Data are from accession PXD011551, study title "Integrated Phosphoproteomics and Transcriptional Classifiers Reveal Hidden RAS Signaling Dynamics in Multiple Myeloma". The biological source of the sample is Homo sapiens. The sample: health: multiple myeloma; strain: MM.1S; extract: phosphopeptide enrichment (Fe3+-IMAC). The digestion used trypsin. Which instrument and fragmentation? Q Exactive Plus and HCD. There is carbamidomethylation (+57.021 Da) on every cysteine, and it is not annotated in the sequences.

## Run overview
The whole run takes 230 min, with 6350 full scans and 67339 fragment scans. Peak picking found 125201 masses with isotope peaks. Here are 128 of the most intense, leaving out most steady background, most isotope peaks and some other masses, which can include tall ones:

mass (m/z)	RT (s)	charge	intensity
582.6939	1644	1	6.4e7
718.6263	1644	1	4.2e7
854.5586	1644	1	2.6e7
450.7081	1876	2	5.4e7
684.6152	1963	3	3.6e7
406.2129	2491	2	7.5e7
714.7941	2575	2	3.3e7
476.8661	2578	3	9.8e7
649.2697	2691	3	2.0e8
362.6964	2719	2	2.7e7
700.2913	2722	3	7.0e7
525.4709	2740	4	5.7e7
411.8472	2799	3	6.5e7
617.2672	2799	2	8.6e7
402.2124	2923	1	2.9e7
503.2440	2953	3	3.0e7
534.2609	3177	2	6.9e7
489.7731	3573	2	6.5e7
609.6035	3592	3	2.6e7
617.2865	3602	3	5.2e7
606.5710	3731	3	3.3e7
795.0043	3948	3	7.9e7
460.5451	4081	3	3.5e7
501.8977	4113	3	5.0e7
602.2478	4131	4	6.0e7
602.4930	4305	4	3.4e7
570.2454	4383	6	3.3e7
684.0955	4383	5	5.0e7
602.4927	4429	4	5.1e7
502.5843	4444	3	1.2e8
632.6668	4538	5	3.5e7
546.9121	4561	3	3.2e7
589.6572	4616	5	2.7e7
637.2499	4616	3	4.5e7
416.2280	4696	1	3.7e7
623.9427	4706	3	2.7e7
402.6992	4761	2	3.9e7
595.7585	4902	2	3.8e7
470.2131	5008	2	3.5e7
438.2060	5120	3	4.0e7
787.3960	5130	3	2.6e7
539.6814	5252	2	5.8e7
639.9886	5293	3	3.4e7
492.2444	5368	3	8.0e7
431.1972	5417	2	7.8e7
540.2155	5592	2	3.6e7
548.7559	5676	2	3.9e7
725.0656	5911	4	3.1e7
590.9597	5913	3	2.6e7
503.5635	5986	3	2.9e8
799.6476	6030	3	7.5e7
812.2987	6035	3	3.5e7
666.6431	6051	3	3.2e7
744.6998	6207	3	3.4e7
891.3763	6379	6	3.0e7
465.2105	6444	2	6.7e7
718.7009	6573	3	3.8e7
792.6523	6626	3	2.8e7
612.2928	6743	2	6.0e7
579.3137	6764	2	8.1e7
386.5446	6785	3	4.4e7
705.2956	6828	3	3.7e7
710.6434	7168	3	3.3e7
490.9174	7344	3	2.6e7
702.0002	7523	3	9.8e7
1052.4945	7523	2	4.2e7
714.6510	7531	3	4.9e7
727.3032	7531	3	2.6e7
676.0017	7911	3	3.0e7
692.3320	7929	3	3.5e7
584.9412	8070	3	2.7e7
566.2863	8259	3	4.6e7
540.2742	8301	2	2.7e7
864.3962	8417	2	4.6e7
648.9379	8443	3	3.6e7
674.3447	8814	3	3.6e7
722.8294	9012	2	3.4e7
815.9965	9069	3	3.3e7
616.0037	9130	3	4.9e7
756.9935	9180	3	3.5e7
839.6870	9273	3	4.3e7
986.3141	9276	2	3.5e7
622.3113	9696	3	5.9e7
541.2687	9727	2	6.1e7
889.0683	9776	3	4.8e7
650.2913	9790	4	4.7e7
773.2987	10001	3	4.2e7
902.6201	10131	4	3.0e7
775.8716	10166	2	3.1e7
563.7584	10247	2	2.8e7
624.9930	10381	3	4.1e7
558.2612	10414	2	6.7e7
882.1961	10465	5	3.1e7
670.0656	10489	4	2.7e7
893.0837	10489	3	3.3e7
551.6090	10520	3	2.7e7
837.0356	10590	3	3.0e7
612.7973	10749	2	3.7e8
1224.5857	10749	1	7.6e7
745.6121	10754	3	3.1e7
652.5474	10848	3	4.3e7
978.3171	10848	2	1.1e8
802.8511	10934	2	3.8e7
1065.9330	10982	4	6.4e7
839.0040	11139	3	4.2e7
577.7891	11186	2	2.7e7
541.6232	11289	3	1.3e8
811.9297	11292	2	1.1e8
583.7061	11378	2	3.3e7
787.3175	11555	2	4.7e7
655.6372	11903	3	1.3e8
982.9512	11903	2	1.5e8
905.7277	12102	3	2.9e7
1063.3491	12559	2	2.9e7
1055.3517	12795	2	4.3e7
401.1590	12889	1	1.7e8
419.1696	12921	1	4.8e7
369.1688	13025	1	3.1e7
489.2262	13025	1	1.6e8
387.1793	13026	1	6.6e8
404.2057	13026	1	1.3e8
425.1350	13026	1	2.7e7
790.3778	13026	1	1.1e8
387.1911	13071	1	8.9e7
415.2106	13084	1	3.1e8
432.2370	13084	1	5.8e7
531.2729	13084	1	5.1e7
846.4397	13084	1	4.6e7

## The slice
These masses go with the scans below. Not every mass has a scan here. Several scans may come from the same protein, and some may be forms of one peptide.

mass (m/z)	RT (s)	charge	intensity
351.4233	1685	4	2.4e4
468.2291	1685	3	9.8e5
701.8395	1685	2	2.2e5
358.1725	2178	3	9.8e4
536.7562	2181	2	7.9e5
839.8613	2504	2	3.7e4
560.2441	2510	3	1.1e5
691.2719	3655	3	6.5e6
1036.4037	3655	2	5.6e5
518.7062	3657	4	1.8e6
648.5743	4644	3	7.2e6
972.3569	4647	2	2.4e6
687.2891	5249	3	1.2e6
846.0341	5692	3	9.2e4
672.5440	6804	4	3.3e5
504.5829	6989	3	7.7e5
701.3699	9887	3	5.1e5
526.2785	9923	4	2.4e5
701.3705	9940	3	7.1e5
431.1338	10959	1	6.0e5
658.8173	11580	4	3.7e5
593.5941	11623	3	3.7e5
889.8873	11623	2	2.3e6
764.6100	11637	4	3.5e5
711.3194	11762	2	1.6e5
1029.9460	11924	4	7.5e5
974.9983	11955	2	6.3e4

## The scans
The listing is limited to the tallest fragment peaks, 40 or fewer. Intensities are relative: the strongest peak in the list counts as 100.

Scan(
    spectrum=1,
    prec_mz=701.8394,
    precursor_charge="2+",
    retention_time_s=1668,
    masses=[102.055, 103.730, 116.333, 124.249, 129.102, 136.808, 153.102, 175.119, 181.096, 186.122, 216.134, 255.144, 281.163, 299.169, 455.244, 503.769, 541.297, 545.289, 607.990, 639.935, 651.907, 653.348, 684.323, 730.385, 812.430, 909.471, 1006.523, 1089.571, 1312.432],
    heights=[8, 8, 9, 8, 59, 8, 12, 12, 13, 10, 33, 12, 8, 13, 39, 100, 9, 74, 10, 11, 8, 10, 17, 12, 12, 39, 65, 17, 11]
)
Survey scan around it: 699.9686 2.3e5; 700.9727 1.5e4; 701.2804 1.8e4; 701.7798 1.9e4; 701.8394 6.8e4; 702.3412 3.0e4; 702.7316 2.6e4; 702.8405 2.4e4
Matched peaks: 503.769 [y9++] | 545.289 [y10-H3PO4++] | 1006.523 [y9] | 455.244 [y8++] | 909.471 [y8] | 216.134 [b2] | 684.323 [y6] | 1089.571 [y10-H3PO4] | 299.169 [b3-H3PO4] | 175.119 [y1] | 812.430 [y7]
Best match: SKT[Phospho]PPKSYSTAR [0.99]
From: Serine/arginine-rich splicing factor 11 (SRSF11, Q05519)

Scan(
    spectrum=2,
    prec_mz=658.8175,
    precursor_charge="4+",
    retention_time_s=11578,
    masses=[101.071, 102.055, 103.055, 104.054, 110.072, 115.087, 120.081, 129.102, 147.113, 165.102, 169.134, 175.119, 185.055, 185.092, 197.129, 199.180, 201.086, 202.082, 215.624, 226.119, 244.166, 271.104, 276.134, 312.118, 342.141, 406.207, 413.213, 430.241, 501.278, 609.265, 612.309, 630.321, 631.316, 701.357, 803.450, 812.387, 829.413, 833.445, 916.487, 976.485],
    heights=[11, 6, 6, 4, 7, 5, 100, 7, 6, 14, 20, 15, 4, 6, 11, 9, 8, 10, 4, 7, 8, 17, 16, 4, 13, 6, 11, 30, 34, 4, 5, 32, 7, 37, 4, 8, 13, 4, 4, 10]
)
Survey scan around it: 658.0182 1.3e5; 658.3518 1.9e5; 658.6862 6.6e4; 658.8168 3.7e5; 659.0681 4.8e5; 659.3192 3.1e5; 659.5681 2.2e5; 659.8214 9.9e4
Matched peaks: 120.081 [imm. F] | 701.357 [y7] | 501.278 [y5] | 630.321 [y6] | 430.241 [y4] | 169.134 [internal PV-CO] | 271.104 [b3-H2O] | 276.134 [internal FQ] | 175.119 [y1] | 829.413 [y8] | 342.141 [b4-H2O] | 413.213 [y4-NH3] | 197.129 [internal PV] | 101.071 [imm. Q] | 202.082 [b2] | 976.485 [y9] | 812.387 [y8-NH3] | 201.086 [internal AE] | 110.072 [imm. H] | 406.207 [y8-H2O++] | 102.055 [imm. E] | 185.092 [internal PS] | 612.309 [y6-H2O] | 185.055 [b2-NH3] | 215.624 [y4++]
Best match: SNSAPLIHGLSDTS[Phospho]PVFQAEAPSAR [0.45]; SNS[Phospho]APLIHGLSDTSPVFQAEAPSAR [0.25]; SNSAPLIHGLS[Phospho]DTSPVFQAEAPSAR [0.15]; SNSAPLIHGLSDT[Phospho]SPVFQAEAPSAR [0.05]
From: PPP2R1A-PPP2R2A-interacting phosphatase regulator 1 (PABIR1, Q96E09)

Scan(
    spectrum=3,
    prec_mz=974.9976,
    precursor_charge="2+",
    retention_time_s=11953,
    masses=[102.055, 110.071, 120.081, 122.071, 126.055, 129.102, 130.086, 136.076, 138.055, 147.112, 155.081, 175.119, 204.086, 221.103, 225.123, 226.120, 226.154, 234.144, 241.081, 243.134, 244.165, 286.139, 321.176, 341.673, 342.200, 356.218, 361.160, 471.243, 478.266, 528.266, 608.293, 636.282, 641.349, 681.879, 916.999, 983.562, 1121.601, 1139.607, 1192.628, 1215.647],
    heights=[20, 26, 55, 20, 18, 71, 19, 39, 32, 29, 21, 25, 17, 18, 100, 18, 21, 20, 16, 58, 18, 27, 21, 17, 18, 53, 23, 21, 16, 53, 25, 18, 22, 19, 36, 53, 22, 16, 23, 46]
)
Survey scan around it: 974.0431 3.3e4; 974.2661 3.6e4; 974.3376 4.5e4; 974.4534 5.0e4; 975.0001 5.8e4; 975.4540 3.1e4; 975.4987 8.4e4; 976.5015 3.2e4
Matched peaks: 225.123 [b2-H2O] | 129.102 [y1-H2O] | 243.134 [b2] | 356.218 [b3] | 528.266 [b5] | 983.562 [y9] | 147.112 [y1] | 286.139 [internal LDG] | 1192.628 [b12-H3PO4] | 641.349 [b6] | 1121.601 [b11-H3PO4] | 321.176 [y3] | 471.243 [b4] | 234.144 [y2] | 102.055 [a1] | 130.086 [y1-NH3] | 342.200 [internal LLD] | 1139.607 [y11-H3PO4]
Best match: [Acetyl]-SLLDGLASS[Phospho]PRAPLQSSK [0.80]; [Acetyl]-SLLDGLAS[Phospho]SPRAPLQSSK [0.05]
From: Transforming growth factor beta regulator 1 (TBRG1, Q3YBR2)

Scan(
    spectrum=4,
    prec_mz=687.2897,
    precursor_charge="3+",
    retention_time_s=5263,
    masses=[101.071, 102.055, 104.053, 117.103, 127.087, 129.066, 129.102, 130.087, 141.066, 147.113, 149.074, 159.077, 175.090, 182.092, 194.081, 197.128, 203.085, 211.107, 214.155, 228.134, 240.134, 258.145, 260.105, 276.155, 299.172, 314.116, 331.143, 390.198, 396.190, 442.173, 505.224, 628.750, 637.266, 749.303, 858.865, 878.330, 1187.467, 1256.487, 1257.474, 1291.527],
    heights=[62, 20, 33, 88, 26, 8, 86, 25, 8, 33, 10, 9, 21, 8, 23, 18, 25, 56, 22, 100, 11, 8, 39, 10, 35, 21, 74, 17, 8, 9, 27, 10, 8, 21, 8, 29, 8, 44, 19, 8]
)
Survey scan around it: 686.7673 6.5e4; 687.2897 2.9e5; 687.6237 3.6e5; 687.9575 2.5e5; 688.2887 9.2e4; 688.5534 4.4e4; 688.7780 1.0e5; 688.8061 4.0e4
Matched peaks: 228.134 [b2] | 129.102 [y1-H2O] | 331.143 [internal QAM] | 101.071 [imm. Q] | 211.107 [b2-NH3] | 299.172 [b3] | 104.053 [imm. M] | 147.113 [y1] | 878.330 [y7] | 505.224 [y4] | 130.087 [y1-NH3] | 749.303 [y6] | 102.055 [imm. E] | 390.198 [y3] | 276.155 [y2] | 1291.527 [y11-H3PO4] | 258.145 [y2-H2O]
Best match: VQAMQIS[Phospho]SEKEEDDNEK [0.50]; VQAMQISS[Phospho]EKEEDDNEK [0.45]
From: Protein CDV3 homolog (CDV3, Q9UKY7)

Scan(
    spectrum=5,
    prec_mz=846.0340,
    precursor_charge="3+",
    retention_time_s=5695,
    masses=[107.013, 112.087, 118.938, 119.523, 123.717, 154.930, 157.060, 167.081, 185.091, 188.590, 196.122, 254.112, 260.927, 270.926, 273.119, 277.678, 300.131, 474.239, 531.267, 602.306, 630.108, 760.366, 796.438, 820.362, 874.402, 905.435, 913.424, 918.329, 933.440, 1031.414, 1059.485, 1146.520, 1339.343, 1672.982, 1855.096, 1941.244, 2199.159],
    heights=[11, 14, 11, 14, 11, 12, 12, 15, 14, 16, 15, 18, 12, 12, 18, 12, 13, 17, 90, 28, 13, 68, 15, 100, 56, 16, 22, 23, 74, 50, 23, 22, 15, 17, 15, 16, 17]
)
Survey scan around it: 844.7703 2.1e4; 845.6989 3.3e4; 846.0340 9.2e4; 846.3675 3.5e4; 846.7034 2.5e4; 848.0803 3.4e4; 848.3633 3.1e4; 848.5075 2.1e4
Matched peaks: 820.362 [b8-H3PO4] | 933.440 [b9-H3PO4] | 760.366 [y10] | 874.402 [y11] | 1031.414 [b9] | 918.329 [b8] | 1059.485 [y14] | 1146.520 [y15] | 273.119 [internal NGT] | 474.239 [y6] | 167.081 [internal PS-H2O] | 112.087 [imm. R-NH3] | 185.091 [internal PS] | 300.131 [internal GGAN]
Best match: TRAYS[Phospho]GSDLPSSSSGGANGTAGGGGGAR isolated at M+1 [0.50]; TRAYSGS[Phospho]DLPSSSSGGANGTAGGGGGAR isolated at M+1 [0.25]; T[Phospho]RAYSGSDLPSSSSGGANGTAGGGGGAR isolated at M+1 [0.10]
From: E3 ubiquitin-protein ligase ZNRF2 (ZNRF2, Q8NHG8)

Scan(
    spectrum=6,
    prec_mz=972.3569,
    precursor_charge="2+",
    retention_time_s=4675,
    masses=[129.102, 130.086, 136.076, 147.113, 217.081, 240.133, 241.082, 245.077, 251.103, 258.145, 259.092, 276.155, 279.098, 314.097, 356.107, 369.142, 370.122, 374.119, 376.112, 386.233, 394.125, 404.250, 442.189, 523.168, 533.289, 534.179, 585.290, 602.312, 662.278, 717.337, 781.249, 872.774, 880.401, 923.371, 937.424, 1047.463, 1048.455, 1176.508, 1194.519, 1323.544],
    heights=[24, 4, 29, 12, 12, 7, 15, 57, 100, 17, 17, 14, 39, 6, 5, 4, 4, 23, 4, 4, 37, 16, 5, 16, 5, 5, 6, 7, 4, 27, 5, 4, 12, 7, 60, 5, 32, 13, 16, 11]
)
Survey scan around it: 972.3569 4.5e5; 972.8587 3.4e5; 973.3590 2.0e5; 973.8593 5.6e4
Matched peaks: 251.103 [a2] | 937.424 [y8-H3PO4] | 245.077 [internal DE] | 279.098 [b2] | 394.125 [b3] | 136.076 [imm. Y] | 717.337 [y6-H3PO4] | 129.102 [y1-H2O] | 374.119 [internal DEE] | 258.145 [y2-H2O] | 259.092 [internal EE] | 404.250 [y3] | 1194.519 [y10-H3PO4] | 523.168 [b4] | 241.082 [internal EE-H2O] | 276.155 [y2] | 217.081 [internal DE-CO] | 147.113 [y1] | 880.401 [y7-H3PO4] | 602.312 [y5-H3PO4] | 923.371 [prec-H3PO4++] | 533.289 [y4] | 781.249 [b6] | 356.107 [internal DEE-H2O] | 130.086 [y1-NH3] | 376.112 [b3-H2O]
Best match: DYDEEEQGYDS[Phospho]EKEK [0.99]
From: Serine/arginine-rich splicing factor 11 (SRSF11, Q05519)

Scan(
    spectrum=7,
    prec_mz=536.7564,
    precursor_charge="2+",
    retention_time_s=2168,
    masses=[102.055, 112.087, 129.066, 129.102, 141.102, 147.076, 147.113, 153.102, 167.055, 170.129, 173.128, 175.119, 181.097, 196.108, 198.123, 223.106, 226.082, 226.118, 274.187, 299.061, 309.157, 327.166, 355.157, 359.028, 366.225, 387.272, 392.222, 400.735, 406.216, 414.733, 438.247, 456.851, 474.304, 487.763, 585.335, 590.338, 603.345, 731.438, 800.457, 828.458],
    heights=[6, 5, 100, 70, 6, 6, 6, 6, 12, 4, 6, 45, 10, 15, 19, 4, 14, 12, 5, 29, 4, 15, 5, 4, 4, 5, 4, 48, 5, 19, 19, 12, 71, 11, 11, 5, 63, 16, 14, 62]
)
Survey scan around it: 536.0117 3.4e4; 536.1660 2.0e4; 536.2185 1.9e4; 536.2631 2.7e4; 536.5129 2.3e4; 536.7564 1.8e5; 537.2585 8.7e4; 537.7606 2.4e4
Matched peaks: 474.304 [y4] | 603.345 [y5] | 400.735 [y7-H3PO4++] | 175.119 [y1] | 731.438 [y6] | 800.457 [y7-H3PO4] | 487.763 [prec-H3PO4++] | 585.335 [y5-H2O] | 102.055 [imm. E] | 147.076 [a2] | 274.187 [y2] | 112.087 [imm. R-NH3] | 387.272 [y3] | 366.225 [y6++]
Best match: SSS[Phospho]KESLVR [0.95]
From: Isoform 5 of Golgin subfamily A member 4 (GOLGA4, Q13439-5) (or a close relative)

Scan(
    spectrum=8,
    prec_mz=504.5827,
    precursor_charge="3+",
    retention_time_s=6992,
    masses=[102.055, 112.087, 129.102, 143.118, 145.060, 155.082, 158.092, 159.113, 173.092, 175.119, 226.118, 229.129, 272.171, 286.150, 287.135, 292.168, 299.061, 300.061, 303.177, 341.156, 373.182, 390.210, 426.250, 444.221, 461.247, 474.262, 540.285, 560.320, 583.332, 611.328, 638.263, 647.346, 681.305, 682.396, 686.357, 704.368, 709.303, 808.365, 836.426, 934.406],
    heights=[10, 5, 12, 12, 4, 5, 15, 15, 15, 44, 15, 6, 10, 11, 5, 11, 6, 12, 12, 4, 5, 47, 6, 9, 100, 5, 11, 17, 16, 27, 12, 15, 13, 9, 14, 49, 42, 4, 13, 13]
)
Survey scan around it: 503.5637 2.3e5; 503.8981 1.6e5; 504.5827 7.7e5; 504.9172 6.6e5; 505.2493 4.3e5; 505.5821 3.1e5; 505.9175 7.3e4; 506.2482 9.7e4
Matched peaks: 461.247 [y5] | 704.368 [y8] | 390.210 [y4] | 175.119 [y1] | 709.303 [b7] | 611.328 [b7-H3PO4] | 560.320 [y6] | 158.092 [y1-NH3] | 647.346 [y7] | 686.357 [y8-H2O] | 681.305 [a7] | 934.406 [b10-H2O] | 638.263 [b6] | 303.177 [y3] | 286.150 [y3-NH3] | 540.285 [b6-H3PO4] | 444.221 [y5-NH3] | 426.250 [b4-H3PO4] | 229.129 [y2-NH3] | 112.087 [imm. R-NH3] | 373.182 [y4-NH3] | 287.135 [internal ASGA] | 145.060 [internal GS] | 808.365 [b8]
Best match: SRS[Phospho]LGGAVGSVASGAR [0.60]; S[Phospho]RSLGGAVGSVASGAR [0.40]
From: E3 ubiquitin-protein ligase ZNRF2 (ZNRF2, Q8NHG8)

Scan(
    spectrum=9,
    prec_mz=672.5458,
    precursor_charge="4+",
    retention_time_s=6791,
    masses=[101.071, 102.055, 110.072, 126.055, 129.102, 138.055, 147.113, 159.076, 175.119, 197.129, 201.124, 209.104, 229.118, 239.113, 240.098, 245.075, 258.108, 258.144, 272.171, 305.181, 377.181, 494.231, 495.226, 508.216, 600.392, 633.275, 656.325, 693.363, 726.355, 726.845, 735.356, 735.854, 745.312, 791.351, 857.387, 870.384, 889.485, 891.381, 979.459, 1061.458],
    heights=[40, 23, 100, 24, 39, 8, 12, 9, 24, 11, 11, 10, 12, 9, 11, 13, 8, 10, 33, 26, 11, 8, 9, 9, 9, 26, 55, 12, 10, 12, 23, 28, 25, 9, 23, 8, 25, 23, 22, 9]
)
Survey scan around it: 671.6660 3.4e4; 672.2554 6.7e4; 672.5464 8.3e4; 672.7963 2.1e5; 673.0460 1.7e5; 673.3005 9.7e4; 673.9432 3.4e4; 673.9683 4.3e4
Matched peaks: 110.072 [imm. H] | 656.325 [y12++] | 101.071 [imm. Q] | 129.102 [y1-H2O] | 735.854 [y14++ isotope] | 305.181 [y3] | 102.055 [imm. E] | 857.387 [y16++] | 735.356 [y14++] | 147.113 [y1] | 726.845 [y14-NH3++] | 726.355 [y14-H2O++] | 258.108 [b3-H3PO4]
Best match: TS[Phospho]SFTEQLDEGTPNRENASTHASK [0.40]; TSS[Phospho]FTEQLDEGTPNRENASTHASK [0.30]; T[Phospho]SSFTEQLDEGTPNRENASTHASK [0.10]; TSSFT[Phospho]EQLDEGTPNRENASTHASK [0.10]
From: Isoform 5 of Golgin subfamily A member 4 (GOLGA4, Q13439-5)

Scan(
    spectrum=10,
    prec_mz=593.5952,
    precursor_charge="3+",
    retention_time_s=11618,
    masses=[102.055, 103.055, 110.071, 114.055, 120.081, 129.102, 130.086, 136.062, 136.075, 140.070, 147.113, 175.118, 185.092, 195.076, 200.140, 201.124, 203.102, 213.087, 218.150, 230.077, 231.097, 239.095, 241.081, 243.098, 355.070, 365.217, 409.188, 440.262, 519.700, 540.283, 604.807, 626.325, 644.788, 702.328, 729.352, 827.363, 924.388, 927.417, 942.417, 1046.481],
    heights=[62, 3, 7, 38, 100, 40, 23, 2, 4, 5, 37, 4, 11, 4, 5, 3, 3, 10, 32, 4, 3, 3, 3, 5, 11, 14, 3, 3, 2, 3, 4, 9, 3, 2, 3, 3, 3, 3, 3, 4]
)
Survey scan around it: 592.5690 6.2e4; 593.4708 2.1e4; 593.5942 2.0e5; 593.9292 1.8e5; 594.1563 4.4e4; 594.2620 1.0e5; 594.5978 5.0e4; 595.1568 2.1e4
Matched peaks: 120.081 [imm. F] | 102.055 [imm. E] | 129.102 [y1-H2O] | 114.055 [b1] | 147.113 [y1] | 218.150 [y2] | 130.086 [y1-NH3] | 365.217 [y3] | 213.087 [internal ET-H2O] | 626.325 [y5] | 243.098 [b2] | 200.140 [y2-H2O] | 604.807 [y10-H3PO4++] | 230.077 [internal DN] | 540.283 [y9-H3PO4++] | 409.188 [internal NFF] | 203.102 [internal ET-CO] | 827.363 [b7-H3PO4] | 201.124 [y2-NH3] | 231.097 [internal ET] | 644.788 [y10-H2O++]
Best match: [Acetyl]-AETEERS[Phospho]LDNFFAK [0.98]
From: Protein CDV3 homolog (CDV3, Q9UKY7)

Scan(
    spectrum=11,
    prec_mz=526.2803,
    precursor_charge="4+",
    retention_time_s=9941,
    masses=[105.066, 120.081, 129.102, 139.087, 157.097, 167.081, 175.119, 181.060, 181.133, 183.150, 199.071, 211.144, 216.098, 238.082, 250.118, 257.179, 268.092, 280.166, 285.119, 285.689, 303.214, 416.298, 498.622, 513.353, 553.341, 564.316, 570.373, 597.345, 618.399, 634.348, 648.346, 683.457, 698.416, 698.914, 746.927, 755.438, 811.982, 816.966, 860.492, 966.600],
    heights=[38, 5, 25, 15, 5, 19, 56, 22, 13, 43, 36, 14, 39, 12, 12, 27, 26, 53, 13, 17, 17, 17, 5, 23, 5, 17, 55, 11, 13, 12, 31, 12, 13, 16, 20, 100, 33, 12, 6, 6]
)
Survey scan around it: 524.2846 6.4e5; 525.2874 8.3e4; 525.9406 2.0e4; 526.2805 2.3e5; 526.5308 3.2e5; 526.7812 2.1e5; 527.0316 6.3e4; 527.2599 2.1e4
Matched peaks: 755.438 [y13++] | 175.119 [y1] | 570.373 [y5] | 183.150 [internal PI-CO] | 216.098 [b2] | 199.071 [b2-NH3] | 811.982 [y14++] | 257.179 [y4++] | 513.353 [y4] | 746.927 [y13-NH3++] | 303.214 [y2] | 416.298 [y3] | 285.689 [y5++] | 698.914 [y12++ isotope] | 211.144 [internal PI] | 618.399 [y11++] | 698.416 [y12++] | 285.119 [b3-H3PO4] | 683.457 [y6] | 966.600 [y9] | 553.341 [y5-NH3]
Best match: SQS[Phospho]PINCIRPSVLGPLKR [0.99]
From: PPP2R1A-PPP2R2A-interacting phosphatase regulator 1 (PABIR1, Q96E09)

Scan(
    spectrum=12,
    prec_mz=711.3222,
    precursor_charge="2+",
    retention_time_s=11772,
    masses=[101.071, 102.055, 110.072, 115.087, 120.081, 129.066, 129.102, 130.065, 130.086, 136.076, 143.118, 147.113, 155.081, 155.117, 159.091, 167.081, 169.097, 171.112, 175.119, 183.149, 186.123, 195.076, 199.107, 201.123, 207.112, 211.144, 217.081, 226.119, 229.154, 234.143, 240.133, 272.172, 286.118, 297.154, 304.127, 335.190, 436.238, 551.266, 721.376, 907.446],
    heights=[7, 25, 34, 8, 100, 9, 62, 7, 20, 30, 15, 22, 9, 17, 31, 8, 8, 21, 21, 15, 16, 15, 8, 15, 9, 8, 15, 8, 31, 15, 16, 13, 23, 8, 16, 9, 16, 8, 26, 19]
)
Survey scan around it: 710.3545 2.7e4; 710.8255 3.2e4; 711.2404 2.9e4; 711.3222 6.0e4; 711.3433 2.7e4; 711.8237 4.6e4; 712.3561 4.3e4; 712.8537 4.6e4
Matched peaks: 120.081 [imm. F] | 129.102 [y1-H2O] | 159.091 [imm. W] | 721.376 [y7] | 147.113 [y1] | 130.086 [y1-NH3] | 907.446 [y8] | 436.238 [y4] | 304.127 [b3-H3PO4] | 234.143 [y2] | 335.190 [y3] | 551.266 [y5]
Best match: FS[Phospho]SLWGLDTTSK [0.50]; FSS[Phospho]LWGLDTTSK [0.50]
From: Rho guanine nucleotide exchange factor TIAM1 (TIAM1, Q13009)

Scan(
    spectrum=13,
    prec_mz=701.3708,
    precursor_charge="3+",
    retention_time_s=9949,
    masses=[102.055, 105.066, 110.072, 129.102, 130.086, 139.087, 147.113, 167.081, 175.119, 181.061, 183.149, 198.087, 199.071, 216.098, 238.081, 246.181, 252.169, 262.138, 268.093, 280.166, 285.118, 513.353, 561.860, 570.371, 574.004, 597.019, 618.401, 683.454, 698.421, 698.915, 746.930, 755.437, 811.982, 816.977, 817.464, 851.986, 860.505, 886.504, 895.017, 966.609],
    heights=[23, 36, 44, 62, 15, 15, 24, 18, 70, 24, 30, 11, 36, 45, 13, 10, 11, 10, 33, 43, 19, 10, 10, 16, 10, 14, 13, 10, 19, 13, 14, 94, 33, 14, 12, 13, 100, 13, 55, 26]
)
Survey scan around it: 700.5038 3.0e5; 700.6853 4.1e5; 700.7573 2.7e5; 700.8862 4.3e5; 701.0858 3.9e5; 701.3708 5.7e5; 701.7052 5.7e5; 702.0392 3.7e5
The same neutral mass as scan 11, in a different charge state and at about the same time. Shared peaks include that scan's y4, y5, y6, y9, y11++, y12++, y13++ and y14++.
Matched peaks: 860.505 [y15++] | 755.437 [y13++] | 175.119 [y1] | 895.017 [y16-H3PO4++] | 216.098 [b2] | 199.071 [b2-NH3] | 811.982 [y14++] | 966.609 [y9] | 285.118 [b3-H3PO4] | 698.421 [y12++] | 570.371 [y5] | 746.930 [y13-NH3++] | 618.401 [y11++] | 851.986 [y15-NH3++] | 198.087 [b2-H2O] | 574.004 [y15+++] | 561.860 [y10++] | 683.454 [y6] | 513.353 [y4]
Best match: SQS[Phospho]PINCIRPSVLGPLKR [0.99]
From: PPP2R1A-PPP2R2A-interacting phosphatase regulator 1 (PABIR1, Q96E09)

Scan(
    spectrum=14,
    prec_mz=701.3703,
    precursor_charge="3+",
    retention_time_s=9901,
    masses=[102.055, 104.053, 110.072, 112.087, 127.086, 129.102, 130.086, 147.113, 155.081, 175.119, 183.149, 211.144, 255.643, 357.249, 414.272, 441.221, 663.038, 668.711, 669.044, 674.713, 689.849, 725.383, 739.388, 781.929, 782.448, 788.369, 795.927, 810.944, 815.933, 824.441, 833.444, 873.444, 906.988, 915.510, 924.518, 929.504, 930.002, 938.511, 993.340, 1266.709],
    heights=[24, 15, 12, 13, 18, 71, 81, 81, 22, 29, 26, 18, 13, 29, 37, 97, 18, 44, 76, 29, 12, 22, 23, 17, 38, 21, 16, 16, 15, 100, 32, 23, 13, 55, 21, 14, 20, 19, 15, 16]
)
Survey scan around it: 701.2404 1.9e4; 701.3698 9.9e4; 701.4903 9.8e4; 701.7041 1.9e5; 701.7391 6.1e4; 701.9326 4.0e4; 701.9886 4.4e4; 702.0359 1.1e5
Matched peaks: 824.441 [b15-H3PO4++] | 441.221 [b4-H3PO4] | 130.086 [y1-NH3] | 147.113 [y1] | 669.044 [prec-H3PO4+++ isotope] | 129.102 [y1-H2O] | 668.711 [prec-H3PO4+++] | 782.448 [y14++] | 414.272 [y4] | 357.249 [y3] | 183.149 [internal PI-CO] | 739.388 [b13-H3PO4++] | 873.444 [b15++] | 155.081 [internal GP] | 788.369 [b13++] | 924.518 [y17-H3PO4++] | 930.002 [y16++] | 211.144 [internal PI] | 127.086 [internal GP-CO] | 795.927 [b14-H3PO4++] | 929.504 [b17-H3PO4++] | 112.087 [imm. R-NH3] | 689.849 [b12-H3PO4++]
Best match: RSQS[Phospho]PINCIRPSVLGPLK [0.75]; RS[Phospho]QSPINCIRPSVLGPLK [0.15]
From: PPP2R1A-PPP2R2A-interacting phosphatase regulator 1 (PABIR1, Q96E09)

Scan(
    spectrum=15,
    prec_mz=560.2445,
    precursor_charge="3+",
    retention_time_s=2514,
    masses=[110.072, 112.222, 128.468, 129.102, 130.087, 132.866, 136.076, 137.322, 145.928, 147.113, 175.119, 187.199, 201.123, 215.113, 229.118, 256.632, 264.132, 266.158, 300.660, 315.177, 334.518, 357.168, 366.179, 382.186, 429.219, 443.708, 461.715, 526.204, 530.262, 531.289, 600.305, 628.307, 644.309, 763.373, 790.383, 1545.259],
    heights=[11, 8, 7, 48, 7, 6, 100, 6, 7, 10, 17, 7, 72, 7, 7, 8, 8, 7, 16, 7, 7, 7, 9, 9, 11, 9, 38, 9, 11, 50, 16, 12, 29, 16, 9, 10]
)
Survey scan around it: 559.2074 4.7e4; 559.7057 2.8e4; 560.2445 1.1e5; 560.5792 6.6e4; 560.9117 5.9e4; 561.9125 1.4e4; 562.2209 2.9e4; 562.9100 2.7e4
Matched peaks: 136.076 [imm. Y] | 531.289 [y5] | 644.309 [b6] | 175.119 [y1] | 600.305 [y6-H3PO4] | 763.373 [y7-H3PO4] | 300.660 [y6-H3PO4++] | 429.219 [b4] | 530.262 [b5] | 382.186 [y7-H3PO4++] | 366.179 [b7++] | 256.632 [b5-H2O++] | 215.113 [b4++] | 315.177 [y3-H2O] | 357.168 [b7-H2O++]
Best match: RSNATNSSYS[Phospho]PTTGR [0.99]
From: Rho guanine nucleotide exchange factor TIAM1 (TIAM1, Q13009)

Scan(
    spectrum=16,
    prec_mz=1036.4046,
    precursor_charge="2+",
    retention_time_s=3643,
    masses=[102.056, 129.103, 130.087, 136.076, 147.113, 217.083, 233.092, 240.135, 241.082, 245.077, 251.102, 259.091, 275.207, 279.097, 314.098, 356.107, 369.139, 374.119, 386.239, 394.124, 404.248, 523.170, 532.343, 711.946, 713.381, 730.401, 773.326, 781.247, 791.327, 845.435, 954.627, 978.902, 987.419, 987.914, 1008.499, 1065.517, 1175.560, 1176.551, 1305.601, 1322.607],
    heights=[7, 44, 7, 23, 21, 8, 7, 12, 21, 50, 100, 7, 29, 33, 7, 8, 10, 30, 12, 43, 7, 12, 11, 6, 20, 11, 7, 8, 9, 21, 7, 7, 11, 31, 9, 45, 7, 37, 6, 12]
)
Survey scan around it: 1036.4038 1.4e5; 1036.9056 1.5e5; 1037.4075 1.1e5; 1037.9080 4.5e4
Compared with scan 6, the neutral mass is about 128.10 Da heavier. Recurring here: scan 6's b2, b3, b4, b6 and y1. Moved by the same mass: that scan's y2 to 404.248 (y3 here), y3 to 532.343 (y4 here).
Matched peaks: 251.102 [a2] | 245.077 [internal DE] | 1065.517 [y9-H3PO4] | 129.103 [y1-H2O] | 394.124 [b3] | 279.097 [b2] | 374.119 [internal DEE] | 275.207 [y2] | 136.076 [imm. Y] | 845.435 [y7-H3PO4] | 147.113 [y1] | 241.082 [internal EE-H2O] | 386.239 [y3-H2O] | 1322.607 [y11-H3PO4] | 523.170 [b4] | 730.401 [y6-H3PO4] | 532.343 [y4] | 987.419 [prec-H3PO4++] | 1008.499 [y8-H3PO4] | 356.107 [internal DEE-H2O] | 781.247 [b6] | 217.083 [internal DE-CO] | 404.248 [y3] | 102.056 [imm. E] | 130.087 [y1-NH3] | 259.091 [internal EE] | 978.902 [y15++]
Best match: DYDEEEQGYDS[Phospho]EKEKK [0.99]
From: Serine/arginine-rich splicing factor 11 (SRSF11, Q05519)

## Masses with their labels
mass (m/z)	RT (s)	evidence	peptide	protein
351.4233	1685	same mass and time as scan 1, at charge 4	SKT[Phospho]PPKSYSTAR	SRSF11
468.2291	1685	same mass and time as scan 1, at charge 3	SKT[Phospho]PPKSYSTAR	SRSF11
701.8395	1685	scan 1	SKT[Phospho]PPKSYSTAR	SRSF11
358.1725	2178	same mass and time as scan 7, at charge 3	SSS[Phospho]KESLVR	GOLGA4 (or a close relative)
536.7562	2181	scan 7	SSS[Phospho]KESLVR	GOLGA4 (or a close relative)
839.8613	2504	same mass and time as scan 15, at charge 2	RSNATNSSYS[Phospho]PTTGR	TIAM1
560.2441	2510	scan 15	RSNATNSSYS[Phospho]PTTGR	TIAM1
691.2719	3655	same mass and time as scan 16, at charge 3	DYDEEEQGYDS[Phospho]EKEKK	SRSF11
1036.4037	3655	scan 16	DYDEEEQGYDS[Phospho]EKEKK	SRSF11
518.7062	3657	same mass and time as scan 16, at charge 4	DYDEEEQGYDS[Phospho]EKEKK	SRSF11
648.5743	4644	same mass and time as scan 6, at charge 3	DYDEEEQGYDS[Phospho]EKEK	SRSF11
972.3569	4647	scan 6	DYDEEEQGYDS[Phospho]EKEK	SRSF11
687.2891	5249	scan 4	VQAMQIS[Phospho]SEKEEDDNEK (site uncertain)	CDV3
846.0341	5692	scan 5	TRAYS[Phospho]GSDLPSSSSGGANGTAGGGGGAR isolated at M+1 (site uncertain)	ZNRF2
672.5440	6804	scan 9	TS[Phospho]SFTEQLDEGTPNRENASTHASK (site uncertain)	GOLGA4
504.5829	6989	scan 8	SRS[Phospho]LGGAVGSVASGAR (site uncertain)	ZNRF2
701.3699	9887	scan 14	RSQS[Phospho]PINCIRPSVLGPLK (site uncertain)	PABIR1
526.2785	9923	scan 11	SQS[Phospho]PINCIRPSVLGPLKR	PABIR1
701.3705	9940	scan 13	SQS[Phospho]PINCIRPSVLGPLKR	PABIR1
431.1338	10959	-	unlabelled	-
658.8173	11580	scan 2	SNSAPLIHGLSDTS[Phospho]PVFQAEAPSAR (site uncertain)	PABIR1
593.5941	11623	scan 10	[Acetyl]-AETEERS[Phospho]LDNFFAK	CDV3
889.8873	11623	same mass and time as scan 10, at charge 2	[Acetyl]-AETEERS[Phospho]LDNFFAK	CDV3
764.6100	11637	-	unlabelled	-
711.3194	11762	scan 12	FS[Phospho]SLWGLDTTSK (site uncertain)	TIAM1
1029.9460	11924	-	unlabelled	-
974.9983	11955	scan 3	[Acetyl]-SLLDGLASS[Phospho]PRAPLQSSK (site uncertain)	TBRG1

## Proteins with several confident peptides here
- Scans 1, 6 and 16: 3 peptides of Serine/arginine-rich splicing factor 11 (SRSF11, Q05519). These scans cover residues 323-334 and 424-439 of its 484 residues.
- Scans 2, 11, 13 and 14: 3 peptides of PPP2R1A-PPP2R2A-interacting phosphatase regulator 1 (PABIR1, Q96E09). These scans cover residues 35-59 and 186-204 of its 287 residues.
- Scans 4 and 10: 2 peptides of Protein CDV3 homolog (CDV3, Q9UKY7). These scans cover residues 2-15 and 100-116 of its 258 residues.
- Scans 5 and 8: 2 peptides of E3 ubiquitin-protein ligase ZNRF2 (ZNRF2, Q8NHG8). These scans cover residues 15-42 and 80-95 of its 242 residues.
- Scans 7 and 9: 2 peptides of Isoform 5 of Golgin subfamily A member 4 (GOLGA4, Q13439-5). These scans cover residues 39-62 and 109-117 of its 2243 residues. 1 of the peptides could also come from a close relative.
- Scans 12 and 15: 2 peptides of Rho guanine nucleotide exchange factor TIAM1 (TIAM1, Q13009). These scans cover residues 349-363 and 693-704 of its 1591 residues.